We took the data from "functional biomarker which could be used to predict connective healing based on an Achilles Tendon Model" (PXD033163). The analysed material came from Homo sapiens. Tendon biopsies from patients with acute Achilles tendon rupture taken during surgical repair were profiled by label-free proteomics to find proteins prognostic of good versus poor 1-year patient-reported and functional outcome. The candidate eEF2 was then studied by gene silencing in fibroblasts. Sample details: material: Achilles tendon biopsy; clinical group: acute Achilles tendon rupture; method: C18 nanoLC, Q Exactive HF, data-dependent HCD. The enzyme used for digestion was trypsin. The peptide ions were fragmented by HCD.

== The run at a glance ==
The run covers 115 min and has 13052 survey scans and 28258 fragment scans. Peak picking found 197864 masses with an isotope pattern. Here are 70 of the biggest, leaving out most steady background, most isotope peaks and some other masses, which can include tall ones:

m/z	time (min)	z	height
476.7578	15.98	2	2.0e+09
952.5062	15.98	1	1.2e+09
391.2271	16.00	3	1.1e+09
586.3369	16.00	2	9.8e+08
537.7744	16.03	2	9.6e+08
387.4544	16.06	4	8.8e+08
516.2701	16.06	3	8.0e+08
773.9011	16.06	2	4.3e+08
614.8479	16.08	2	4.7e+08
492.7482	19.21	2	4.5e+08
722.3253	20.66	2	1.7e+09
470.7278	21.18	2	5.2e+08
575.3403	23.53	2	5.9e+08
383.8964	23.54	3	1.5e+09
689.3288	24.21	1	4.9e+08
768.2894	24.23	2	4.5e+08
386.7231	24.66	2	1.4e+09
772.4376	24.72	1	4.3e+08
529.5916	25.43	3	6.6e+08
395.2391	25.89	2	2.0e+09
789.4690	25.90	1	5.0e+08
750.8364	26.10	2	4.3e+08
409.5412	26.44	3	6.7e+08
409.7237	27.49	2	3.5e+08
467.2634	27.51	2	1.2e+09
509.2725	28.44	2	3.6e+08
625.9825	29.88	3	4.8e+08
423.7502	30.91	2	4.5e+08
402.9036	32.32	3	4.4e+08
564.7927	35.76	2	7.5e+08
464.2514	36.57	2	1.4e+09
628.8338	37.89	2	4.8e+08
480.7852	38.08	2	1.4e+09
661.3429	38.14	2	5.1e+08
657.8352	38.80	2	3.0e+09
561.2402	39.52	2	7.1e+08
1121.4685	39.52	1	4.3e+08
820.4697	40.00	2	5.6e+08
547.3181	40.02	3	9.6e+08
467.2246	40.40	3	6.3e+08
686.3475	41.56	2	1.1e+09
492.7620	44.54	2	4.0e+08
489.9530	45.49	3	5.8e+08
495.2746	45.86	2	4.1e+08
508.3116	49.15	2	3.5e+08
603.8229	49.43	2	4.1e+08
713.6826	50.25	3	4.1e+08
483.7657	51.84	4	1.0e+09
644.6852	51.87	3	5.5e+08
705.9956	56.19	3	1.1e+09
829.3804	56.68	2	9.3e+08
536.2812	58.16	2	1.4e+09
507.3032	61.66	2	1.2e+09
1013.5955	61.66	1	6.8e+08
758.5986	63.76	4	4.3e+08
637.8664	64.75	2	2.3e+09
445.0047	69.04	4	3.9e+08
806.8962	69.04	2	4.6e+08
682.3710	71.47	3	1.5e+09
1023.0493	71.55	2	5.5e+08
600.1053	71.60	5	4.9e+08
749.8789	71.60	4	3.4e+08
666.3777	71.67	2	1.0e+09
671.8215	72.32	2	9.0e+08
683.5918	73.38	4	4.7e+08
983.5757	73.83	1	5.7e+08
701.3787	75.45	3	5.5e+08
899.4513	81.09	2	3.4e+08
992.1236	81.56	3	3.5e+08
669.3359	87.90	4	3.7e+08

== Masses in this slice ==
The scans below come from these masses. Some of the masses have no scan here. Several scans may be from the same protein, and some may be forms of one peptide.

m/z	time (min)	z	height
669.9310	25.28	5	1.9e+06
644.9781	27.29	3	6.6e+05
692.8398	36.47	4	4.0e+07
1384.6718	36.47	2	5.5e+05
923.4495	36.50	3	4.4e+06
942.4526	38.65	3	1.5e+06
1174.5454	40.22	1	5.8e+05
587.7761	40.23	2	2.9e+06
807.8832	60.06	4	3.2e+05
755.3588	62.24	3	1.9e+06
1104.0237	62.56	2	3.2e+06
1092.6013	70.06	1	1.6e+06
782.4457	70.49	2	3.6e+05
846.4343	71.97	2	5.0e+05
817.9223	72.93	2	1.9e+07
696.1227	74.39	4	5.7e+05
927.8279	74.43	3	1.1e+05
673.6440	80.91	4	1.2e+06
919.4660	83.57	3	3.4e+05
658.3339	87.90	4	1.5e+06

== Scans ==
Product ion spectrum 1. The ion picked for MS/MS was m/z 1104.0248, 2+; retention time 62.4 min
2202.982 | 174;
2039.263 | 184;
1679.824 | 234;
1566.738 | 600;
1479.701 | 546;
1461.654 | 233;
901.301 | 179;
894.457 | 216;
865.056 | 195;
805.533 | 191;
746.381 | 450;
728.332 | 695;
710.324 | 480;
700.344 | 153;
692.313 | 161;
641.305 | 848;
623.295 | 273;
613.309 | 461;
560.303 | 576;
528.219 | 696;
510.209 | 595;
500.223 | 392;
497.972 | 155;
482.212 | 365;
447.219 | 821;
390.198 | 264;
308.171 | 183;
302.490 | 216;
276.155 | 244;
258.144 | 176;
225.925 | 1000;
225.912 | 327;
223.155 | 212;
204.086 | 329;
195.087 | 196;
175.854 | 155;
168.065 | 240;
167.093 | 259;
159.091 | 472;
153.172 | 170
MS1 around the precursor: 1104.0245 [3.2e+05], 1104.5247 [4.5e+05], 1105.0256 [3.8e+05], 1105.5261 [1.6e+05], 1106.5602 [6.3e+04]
Matched peaks:
ion	m/z
y2 +EK	276.155
y3 +N	390.198
y4 +G	447.219
y5 +L	560.303
y6 +W	746.381
y13	1479.701
y14 +S	1566.738
y15 +L	1679.824
b5	528.219
b6 +L	641.305
b7 +S	728.332
b14	1461.654
y2-18	258.144
b5-18	510.209
b6-18	623.295
b7-18	710.324
a5	500.223
a6	613.309
a7	700.344
internal GH-28	167.093
internal GH	195.087
internal GHL	308.171
Imm-W	159.091
ID: EGFGHLSPTGTTEFWLGNEK
Probability: 90%
Other possibilities: none

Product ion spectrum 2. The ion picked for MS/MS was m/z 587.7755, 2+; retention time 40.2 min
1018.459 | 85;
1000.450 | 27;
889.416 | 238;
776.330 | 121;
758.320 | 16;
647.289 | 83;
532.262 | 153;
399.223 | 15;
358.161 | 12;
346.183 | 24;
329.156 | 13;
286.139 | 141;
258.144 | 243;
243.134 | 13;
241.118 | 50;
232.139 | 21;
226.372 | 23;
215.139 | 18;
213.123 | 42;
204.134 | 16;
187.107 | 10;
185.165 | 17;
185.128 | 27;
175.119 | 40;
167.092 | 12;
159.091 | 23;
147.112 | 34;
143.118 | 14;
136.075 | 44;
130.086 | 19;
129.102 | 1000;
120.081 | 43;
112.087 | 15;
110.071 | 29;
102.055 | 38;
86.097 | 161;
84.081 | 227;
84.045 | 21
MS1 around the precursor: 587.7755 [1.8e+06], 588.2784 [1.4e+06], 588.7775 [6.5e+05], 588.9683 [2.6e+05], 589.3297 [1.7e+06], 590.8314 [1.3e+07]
Matched peaks:
ion	m/z
y1 +R	175.119
y2 +G	232.139
y3 +N	346.183
y4 +W	532.262
y5 +D	647.289
y6 +E	776.330
y7 +L	889.416
y8 +E	1018.459
b2 +(cam)-VE	286.139
b3 +L	399.223
y3-17	329.156
y6-18	758.320
a1	129.102
a2	258.144
internal EL-28	215.139
internal EL	243.134
internal LED	358.161
Imm-E-18	84.045
Imm-L/I	86.097
Imm-E	102.055
Imm-R-17	112.087
Imm-W	159.091
ID: (cam)-VELEDWNGR
Probability: 85%
Other possibilities: none

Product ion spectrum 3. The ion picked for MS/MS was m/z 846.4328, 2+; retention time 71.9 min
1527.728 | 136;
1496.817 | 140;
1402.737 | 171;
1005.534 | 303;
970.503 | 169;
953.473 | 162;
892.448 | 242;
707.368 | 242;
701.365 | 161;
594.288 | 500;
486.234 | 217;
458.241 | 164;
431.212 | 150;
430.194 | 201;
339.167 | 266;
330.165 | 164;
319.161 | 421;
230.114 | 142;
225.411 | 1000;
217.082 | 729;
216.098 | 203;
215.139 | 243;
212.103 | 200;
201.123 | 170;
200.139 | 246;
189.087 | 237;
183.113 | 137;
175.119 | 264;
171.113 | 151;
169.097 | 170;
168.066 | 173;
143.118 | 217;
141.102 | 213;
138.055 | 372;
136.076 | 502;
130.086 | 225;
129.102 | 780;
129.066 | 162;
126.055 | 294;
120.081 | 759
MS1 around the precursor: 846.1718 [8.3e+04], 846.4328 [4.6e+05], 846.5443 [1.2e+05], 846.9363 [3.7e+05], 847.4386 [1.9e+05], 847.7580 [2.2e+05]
Matched peaks:
ion	m/z
y2 +D(cam)K	319.161
y4 +FQ	594.288
y5 +L	707.368
y7 +NA	892.448
y8 +L	1005.534
b2 +SE	217.082
b3 +L	330.165
b4 +T	431.212
y1-18	129.102
y1-17	130.086
y3-17	430.194
b13-18	1527.728
a2	189.087
Imm-F	120.081
ID: SELTQQLNALFQD(cam)K
Probability: 75%
Other possibilities: none

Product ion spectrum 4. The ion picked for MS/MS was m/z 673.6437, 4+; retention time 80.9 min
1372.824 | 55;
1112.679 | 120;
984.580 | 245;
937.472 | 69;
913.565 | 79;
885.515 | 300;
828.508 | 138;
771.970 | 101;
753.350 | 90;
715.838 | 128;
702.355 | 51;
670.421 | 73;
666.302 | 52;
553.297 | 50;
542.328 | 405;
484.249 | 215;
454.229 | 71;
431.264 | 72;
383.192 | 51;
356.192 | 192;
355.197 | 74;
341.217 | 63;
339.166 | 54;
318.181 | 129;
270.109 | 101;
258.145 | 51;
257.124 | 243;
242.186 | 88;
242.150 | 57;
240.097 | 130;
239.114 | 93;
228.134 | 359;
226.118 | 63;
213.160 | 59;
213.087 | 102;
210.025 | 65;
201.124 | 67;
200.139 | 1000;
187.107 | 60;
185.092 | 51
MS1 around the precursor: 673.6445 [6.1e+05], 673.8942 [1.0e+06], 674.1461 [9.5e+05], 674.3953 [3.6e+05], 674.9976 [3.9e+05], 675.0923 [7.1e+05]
Matched peaks:
ion	m/z
y5	542.328
y6 +K	670.421
y9 +GSA	885.515
y10 +V	984.580
y11 +K	1112.679
y13 +FL	1372.824
y15^2+ +GI	771.970
y18^2+ +AVL	913.565
b2 +(cam)-AV	228.134
b3 +Q	356.192
b4 +Q	484.249
b7 +PDG	753.350
b9 +LA	937.472
y2-17	258.145
b3-17	339.166
a2	200.139
internal PD-28	185.092
internal PD	213.087
internal VL	213.160
internal QP	226.118
internal LQ	242.150
internal LK	242.186
internal QQ	257.124
internal PDG	270.109
internal GIF	318.181
internal GLAV	341.217
internal PDGL	383.192
internal LGIF	431.264
internal PDGLA	454.229
internal PDGLAV	553.297
ID: (cam)-AVQQPDGLAVLGIFLKVGSAKPGLQK
Probability: 70%
Other possibilities: none

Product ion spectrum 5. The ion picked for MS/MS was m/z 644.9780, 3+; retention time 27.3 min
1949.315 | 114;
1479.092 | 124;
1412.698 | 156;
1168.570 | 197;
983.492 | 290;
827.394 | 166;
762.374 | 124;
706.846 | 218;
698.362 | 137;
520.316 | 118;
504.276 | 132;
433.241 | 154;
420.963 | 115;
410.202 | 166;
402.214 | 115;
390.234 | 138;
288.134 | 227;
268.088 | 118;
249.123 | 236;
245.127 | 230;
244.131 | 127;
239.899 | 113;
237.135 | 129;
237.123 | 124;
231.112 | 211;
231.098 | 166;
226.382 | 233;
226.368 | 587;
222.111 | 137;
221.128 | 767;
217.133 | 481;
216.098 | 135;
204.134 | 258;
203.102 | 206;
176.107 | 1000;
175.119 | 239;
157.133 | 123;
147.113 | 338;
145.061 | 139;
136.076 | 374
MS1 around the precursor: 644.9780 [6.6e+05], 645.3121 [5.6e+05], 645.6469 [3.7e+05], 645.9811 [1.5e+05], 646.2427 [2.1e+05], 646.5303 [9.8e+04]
Matched peaks:
ion	m/z
y1 +K	147.113
y4 +TAN	433.241
y5 +A	504.276
y6 +H(cam)	698.362
y7 +E	827.394
y9 +GV	983.492
y11 +GQ	1168.570
y13 +PF	1412.698
y13^2+	706.846
b2 +FT	249.123
y2-17	244.131
y14-17^2+	762.374
b2-18	231.112
b3-18	288.134
a2	221.128
ID: FTGSQPFGQGVEH(cam)ATANK
Probability: 75%
Other possibilities: none

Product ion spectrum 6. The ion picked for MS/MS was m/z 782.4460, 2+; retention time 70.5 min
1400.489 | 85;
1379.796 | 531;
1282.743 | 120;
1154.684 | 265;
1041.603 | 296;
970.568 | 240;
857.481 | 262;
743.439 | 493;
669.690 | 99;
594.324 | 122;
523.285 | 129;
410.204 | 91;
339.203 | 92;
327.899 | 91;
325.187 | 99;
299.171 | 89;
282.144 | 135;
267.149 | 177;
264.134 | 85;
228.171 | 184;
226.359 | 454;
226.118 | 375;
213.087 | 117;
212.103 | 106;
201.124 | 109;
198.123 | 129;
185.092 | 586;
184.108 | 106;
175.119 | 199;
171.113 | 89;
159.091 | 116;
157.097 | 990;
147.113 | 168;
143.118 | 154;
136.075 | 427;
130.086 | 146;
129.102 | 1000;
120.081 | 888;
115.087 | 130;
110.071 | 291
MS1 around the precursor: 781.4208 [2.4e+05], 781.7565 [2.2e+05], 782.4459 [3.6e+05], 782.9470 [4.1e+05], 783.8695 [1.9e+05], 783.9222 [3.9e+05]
Matched peaks:
ion	m/z
y1 +R	175.119
y7	743.439
y8 +N	857.481
y9 +L	970.568
y10 +A	1041.603
y11 +L	1154.684
y12 +Q	1282.743
y13 +P	1379.796
b2 +SP	185.092
b3 +P	282.144
b4 +Q	410.204
b5 +L	523.285
b6 +A	594.324
b3-18	264.134
a2	157.097
internal NP-28	184.108
internal PQ-28	198.123
internal LS	201.124
internal NP	212.103
internal PQ	226.118
internal ALN	299.171
internal LNP	325.187
internal PQL	339.203
ID: SPPQLALNPSALLSR
Probability: 99%
Other possibilities: none

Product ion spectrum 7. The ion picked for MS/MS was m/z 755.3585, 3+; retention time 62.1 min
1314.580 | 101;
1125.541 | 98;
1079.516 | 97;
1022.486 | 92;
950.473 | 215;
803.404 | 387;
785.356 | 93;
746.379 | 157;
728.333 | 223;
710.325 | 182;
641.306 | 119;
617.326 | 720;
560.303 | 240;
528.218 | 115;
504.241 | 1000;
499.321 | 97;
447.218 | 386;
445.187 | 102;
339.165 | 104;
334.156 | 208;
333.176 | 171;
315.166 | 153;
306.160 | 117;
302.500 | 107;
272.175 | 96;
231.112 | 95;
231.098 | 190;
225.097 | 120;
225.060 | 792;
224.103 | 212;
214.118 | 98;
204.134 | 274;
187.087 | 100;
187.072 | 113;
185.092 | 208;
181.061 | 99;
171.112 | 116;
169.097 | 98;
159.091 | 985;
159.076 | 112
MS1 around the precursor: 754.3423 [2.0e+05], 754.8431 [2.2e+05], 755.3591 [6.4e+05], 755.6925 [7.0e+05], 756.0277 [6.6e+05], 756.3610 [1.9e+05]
Relative to scan 1, the neutral mass is about 57.02 Da heavier. Shared peaks include scan 1's b5, b6 and b7. Moved by the same mass: scan 1's y2 to 333.176, y3 to 447.218, y4 to 504.241, y5 to 617.326, y6 to 803.404.
Matched peaks:
ion	m/z
y1 +K(cam)	204.134
y2 +E	333.176
y3 +N	447.218
y4 +G	504.241
y5 +L	617.326
y6 +W	803.404
y7 +F	950.473
y8 +E	1079.516
b2 +EG	187.072
b5 +FGH	528.218
b6 +L	641.306
b7 +S	728.333
b13	1314.580
y2-18	315.166
b7-18	710.325
a2	159.076
internal LG	171.112
internal SP	185.092
internal TE	231.098
internal FW-28	306.160
internal FW	334.156
Imm-W	159.091
ID: EGFGHLSPTGTTEFWLGNEK(cam)
Probability: 60%
Other possibilities: EGFGHLSPTGTTEFWLGNE(cam)K [15%]

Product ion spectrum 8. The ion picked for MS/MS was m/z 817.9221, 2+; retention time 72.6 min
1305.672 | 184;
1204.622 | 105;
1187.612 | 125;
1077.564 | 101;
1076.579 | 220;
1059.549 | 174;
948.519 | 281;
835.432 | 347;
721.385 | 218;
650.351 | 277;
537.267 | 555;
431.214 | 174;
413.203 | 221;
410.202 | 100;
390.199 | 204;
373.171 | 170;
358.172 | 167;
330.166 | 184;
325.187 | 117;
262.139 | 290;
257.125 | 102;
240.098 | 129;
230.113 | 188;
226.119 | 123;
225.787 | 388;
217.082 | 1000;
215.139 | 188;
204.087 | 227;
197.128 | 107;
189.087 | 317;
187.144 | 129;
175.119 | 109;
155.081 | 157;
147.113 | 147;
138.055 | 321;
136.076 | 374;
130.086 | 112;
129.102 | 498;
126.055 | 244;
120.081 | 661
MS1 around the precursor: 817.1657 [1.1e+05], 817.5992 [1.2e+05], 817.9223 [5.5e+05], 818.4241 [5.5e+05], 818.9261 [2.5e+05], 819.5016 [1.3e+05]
Matched peaks:
ion	m/z
y1 +K	147.113
y2 +D	262.139
y3 +Q	390.199
y4 +F	537.267
y5 +L	650.351
y6 +A	721.385
y7 +N	835.432
y8 +L	948.519
y9 +Q	1076.579
y10 +Q	1204.622
y11 +T	1305.672
b2 +SE	217.082
b3 +L	330.166
b4 +T	431.214
y1-18	129.102
y1-17	130.086
y3-17	373.171
y9-17	1059.549
y10-17	1187.612
b4-18	413.203
a2	189.087
internal LT-28	187.144
internal LT-18	197.128
internal LT	215.139
internal TQ	230.113
internal QQ	257.125
internal TQQ	358.172
Imm-F	120.081
ID: SELTQQLNALFQDK
Probability: 99%
Other possibilities: none

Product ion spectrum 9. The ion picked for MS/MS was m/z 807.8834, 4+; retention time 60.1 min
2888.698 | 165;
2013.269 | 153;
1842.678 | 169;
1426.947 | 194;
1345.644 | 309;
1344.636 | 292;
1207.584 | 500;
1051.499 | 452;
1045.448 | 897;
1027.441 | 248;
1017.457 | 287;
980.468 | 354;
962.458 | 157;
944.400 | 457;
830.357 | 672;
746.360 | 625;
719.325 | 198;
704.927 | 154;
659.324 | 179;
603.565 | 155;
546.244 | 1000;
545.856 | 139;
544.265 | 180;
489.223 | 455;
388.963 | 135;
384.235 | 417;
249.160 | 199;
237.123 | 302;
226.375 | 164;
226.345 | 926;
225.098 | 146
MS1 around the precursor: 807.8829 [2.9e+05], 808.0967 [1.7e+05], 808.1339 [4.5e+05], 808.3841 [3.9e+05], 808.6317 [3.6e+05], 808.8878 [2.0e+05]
Matched peaks:
ion	m/z
y4	489.223
y5 +G	546.244
y6 +L	659.324
y7 +S	746.360
y9 +SF	980.468
y10 +A	1051.499
y12 +GV	1207.584
y13 +H	1344.636
b4	384.235
b5 +C(cam)	544.265
b8 +NGD	830.357
b10 +GG	944.400
b11 +T	1045.448
y9-18	962.458
b11-18	1027.441
a11	1017.457
y13 isotope	1345.644
ID: RGGIC(cam)NGDGGTPLVC(cam)EGLAHGVASFSLGPC(cam)GR
Probability: 90%
Other possibilities: none

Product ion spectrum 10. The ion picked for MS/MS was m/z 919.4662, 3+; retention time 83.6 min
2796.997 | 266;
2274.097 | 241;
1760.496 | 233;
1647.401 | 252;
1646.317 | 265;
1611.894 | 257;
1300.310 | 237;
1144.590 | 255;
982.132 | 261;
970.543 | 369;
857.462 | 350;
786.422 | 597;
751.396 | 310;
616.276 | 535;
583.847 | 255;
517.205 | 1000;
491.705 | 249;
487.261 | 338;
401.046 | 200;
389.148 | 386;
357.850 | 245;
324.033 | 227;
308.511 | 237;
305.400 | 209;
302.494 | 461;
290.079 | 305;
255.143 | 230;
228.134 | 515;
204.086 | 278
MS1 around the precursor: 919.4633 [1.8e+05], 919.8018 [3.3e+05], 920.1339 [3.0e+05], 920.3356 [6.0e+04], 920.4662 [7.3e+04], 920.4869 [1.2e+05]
Matched peaks:
ion	m/z
y4	487.261
y6 +WI	786.422
y7 +A	857.462
y8 +L	970.543
b2 +(cam)-LG	228.134
b4 +C(cam)E	517.205
b5 +V	616.276
y2-17	255.143
internal C(cam)E	290.079
internal C(cam)EV	389.148
ID: (cam)-LGC(cam)EVLGVSVDSQFTHLAWINTPR
Probability: 40%
Other possibilities: none

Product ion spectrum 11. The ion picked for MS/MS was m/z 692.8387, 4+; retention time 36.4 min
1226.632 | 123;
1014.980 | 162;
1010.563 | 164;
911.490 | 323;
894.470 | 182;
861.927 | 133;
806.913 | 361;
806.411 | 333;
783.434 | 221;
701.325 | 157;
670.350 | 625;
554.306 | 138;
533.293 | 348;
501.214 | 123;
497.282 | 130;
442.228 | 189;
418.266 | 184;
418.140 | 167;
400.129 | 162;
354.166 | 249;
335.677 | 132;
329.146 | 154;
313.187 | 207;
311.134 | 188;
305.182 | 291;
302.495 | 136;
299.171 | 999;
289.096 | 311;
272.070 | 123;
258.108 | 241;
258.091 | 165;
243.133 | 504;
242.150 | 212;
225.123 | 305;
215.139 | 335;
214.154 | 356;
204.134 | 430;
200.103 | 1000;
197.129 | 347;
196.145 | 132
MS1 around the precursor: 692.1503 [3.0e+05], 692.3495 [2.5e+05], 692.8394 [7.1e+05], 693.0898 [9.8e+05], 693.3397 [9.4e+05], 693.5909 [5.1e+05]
Matched peaks:
ion	m/z
y2 +GK	204.134
y3 +T	305.182
y4 +I	418.266
y5 +D	533.293
y6 +H	670.350
y6^2+	335.677
y7 +I	783.434
y8 +Q	911.490
y9 +V	1010.563
y11 +DT	1226.632
y14^2+ +PC(cam)K	806.411
y17^2+ +C(cam)QE	1014.980
b3 +VAQ	299.171
y8-17	894.470
y15-18^2+	861.927
internal IT-18	197.129
internal AQ	200.103
internal QL-28	214.154
internal IT	215.139
internal LE-18	225.123
internal QL	242.150
internal LE	243.133
internal PC(cam)	258.091
internal QE	258.108
internal QC(cam)	289.096
internal EAQ-18	311.134
internal AQL	313.187
internal EAQ	329.146
internal C(cam)QE-18	400.129
internal C(cam)QE	418.140
internal AQLE	442.228
internal PC(cam)KD	501.214
internal PC(cam)KDTV	701.325
y14^2+ isotope	806.913
ID: VAQLEAQC(cam)QEPC(cam)KDTVQIHDITGK
Probability: 99%
Other possibilities: none

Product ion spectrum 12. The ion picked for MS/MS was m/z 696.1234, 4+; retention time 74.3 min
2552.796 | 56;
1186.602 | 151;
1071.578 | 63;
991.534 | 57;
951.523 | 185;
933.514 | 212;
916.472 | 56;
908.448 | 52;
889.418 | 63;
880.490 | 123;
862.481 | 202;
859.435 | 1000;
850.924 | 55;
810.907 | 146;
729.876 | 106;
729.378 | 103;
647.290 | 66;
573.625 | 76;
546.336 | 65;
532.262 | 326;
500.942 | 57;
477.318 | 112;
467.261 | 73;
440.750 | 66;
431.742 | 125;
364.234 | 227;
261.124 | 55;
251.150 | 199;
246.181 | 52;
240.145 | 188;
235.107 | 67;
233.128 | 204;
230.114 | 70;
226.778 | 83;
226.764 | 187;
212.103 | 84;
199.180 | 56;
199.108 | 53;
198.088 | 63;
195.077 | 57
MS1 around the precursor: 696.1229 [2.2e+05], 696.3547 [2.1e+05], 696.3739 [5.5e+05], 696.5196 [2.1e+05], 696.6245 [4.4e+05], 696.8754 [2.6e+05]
Compared with scan 2, the neutral mass is about 1606.93 Da heavier. Shared peaks include that scan's y4, y5 and y7.
Matched peaks:
ion	m/z
y4	532.262
y5 +D	647.290
y7 +LE	889.418
y12^2+	729.378
y13^2+ +Y	810.907
y14^2+ +P	859.435
b2 +IH	251.150
b3 +L	364.234
b4 +I	477.318
b8	880.490
b8^2+	440.750
b9 +A	951.523
y14-17^2+	850.924
b5-18	546.336
b8-18	862.481
b8-18^2+	431.742
b9-18	933.514
b9-18^2+	467.261
internal TQ-18	212.103
internal TQ	230.114
internal PY-28	233.128
internal YA	235.107
internal PY	261.124
y12^2+ isotope	729.876
ID: IHLISTQSAIPYALRVELEDWNGR
Probability: 90%
Other possibilities: none

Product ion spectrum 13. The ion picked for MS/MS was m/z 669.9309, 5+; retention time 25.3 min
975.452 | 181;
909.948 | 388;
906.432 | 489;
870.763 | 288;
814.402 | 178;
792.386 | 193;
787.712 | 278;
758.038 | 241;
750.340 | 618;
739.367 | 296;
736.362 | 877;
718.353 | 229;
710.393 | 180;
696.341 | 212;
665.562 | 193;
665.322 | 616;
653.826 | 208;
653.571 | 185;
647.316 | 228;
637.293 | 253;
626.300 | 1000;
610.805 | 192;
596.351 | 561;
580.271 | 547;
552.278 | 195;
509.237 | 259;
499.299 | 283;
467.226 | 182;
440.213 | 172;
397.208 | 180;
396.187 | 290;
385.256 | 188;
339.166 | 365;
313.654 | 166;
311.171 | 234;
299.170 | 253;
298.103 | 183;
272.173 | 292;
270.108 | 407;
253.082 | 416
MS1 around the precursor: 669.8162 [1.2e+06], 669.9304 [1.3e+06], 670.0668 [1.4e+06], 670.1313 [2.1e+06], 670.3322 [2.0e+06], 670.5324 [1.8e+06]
Matched peaks:
ion	m/z
y6	626.300
y6^2+	313.654
y14^2+	696.341
y18^2+	909.948
y23^3+	758.038
y27^3+	870.763
b5	440.213
b8 +PAG	665.322
b9 +A	736.362
b11 +P(ox)G	906.432
b8-18	647.316
b9-18	718.353
internal P(ox)GK	299.170
internal P(ox)GPA	339.166
internal P(ox)GPAG	396.187
internal PLGE	397.208
internal P(ox)GPAGA	467.226
internal P(ox)P(ox)GPAG	509.237
ID: VGP(ox)P(ox)GPAGAP(ox)GPAGPLGEP(ox)GKEGPP(ox)GLRGDP(ox)GSHGR
Probability: 35%
Other possibilities: none

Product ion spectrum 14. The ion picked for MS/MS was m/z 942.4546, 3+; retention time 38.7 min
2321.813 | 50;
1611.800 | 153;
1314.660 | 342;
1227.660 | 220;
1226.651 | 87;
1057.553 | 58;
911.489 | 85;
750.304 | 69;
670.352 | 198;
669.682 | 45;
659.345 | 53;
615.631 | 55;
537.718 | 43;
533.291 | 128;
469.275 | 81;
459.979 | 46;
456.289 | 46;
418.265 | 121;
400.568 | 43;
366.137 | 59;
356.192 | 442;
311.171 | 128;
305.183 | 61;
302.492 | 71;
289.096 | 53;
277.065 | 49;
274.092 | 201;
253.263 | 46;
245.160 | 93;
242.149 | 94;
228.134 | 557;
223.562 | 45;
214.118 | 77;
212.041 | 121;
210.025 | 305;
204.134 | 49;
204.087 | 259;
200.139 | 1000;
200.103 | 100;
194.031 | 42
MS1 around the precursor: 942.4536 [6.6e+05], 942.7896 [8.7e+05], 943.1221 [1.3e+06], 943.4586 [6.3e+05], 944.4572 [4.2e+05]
Matched peaks:
ion	m/z
y2 +GK	204.134
y3 +T	305.183
y4 +I	418.265
y5 +D	533.291
y6 +H	670.352
y8 +QI	911.489
y14	1611.800
b2 +(cam)-VA	228.134
b3 +Q	356.192
b4 +L	469.275
a2	200.139
internal AQ	200.103
internal QL	242.149
internal QC(cam)	289.096
ID: (cam)-VAQLEAQC(cam)QEPC(cam)KDTVQIHDITGK
Probability: 40%
Other possibilities: none

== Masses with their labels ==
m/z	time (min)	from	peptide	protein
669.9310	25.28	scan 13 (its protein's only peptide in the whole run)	VGP(ox)P(ox)GPAGAP(ox)GPAGPLGEP(ox)GKEGPP(ox)GLRGDP(ox)GSHGR (only a guess)	COL5A2, if the peptide is right (rests on one peptide)
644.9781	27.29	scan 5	FTGSQPFGQGVEH(cam)ATANK (uncertain)	THBS1, if the peptide is right
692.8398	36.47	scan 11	VAQLEAQC(cam)QEPC(cam)KDTVQIHDITGK	FGG
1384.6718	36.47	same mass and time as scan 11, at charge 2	VAQLEAQC(cam)QEPC(cam)KDTVQIHDITGK	FGG
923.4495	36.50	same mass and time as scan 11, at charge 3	VAQLEAQC(cam)QEPC(cam)KDTVQIHDITGK	FGG
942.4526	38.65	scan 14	(cam)-VAQLEAQC(cam)QEPC(cam)KDTVQIHDITGK (only a guess)	FGG, if the peptide is right
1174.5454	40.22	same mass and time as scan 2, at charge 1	(cam)-VELEDWNGR	FGG
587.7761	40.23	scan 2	(cam)-VELEDWNGR	FGG
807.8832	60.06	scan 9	RGGIC(cam)NGDGGTPLVC(cam)EGLAHGVASFSLGPC(cam)GR	AZU1
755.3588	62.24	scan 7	EGFGHLSPTGTTEFWLGNEK(cam) (uncertain)	FGG, if the peptide is right
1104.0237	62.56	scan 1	EGFGHLSPTGTTEFWLGNEK	FGG
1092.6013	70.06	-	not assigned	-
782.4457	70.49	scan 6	SPPQLALNPSALLSR	FETUB
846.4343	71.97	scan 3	SELTQQLNALFQD(cam)K (uncertain)	APOA4, if the peptide is right
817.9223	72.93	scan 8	SELTQQLNALFQDK	APOA4
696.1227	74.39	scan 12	IHLISTQSAIPYALRVELEDWNGR	FGG
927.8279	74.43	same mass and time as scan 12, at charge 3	IHLISTQSAIPYALRVELEDWNGR	FGG
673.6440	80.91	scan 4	(cam)-AVQQPDGLAVLGIFLKVGSAKPGLQK (uncertain)	CA2, if the peptide is right
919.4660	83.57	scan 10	(cam)-LGC(cam)EVLGVSVDSQFTHLAWINTPR (only a guess)	PRDX2, if the peptide is right
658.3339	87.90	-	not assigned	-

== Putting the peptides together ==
- Scans 1, 2, 11 and 12: 4 peptides of Fibrinogen gamma chain (FGG, P02679). These scans cover residues 154-177 and 239-282 of its 453 residues. Scans 7 and 14 may belong here too.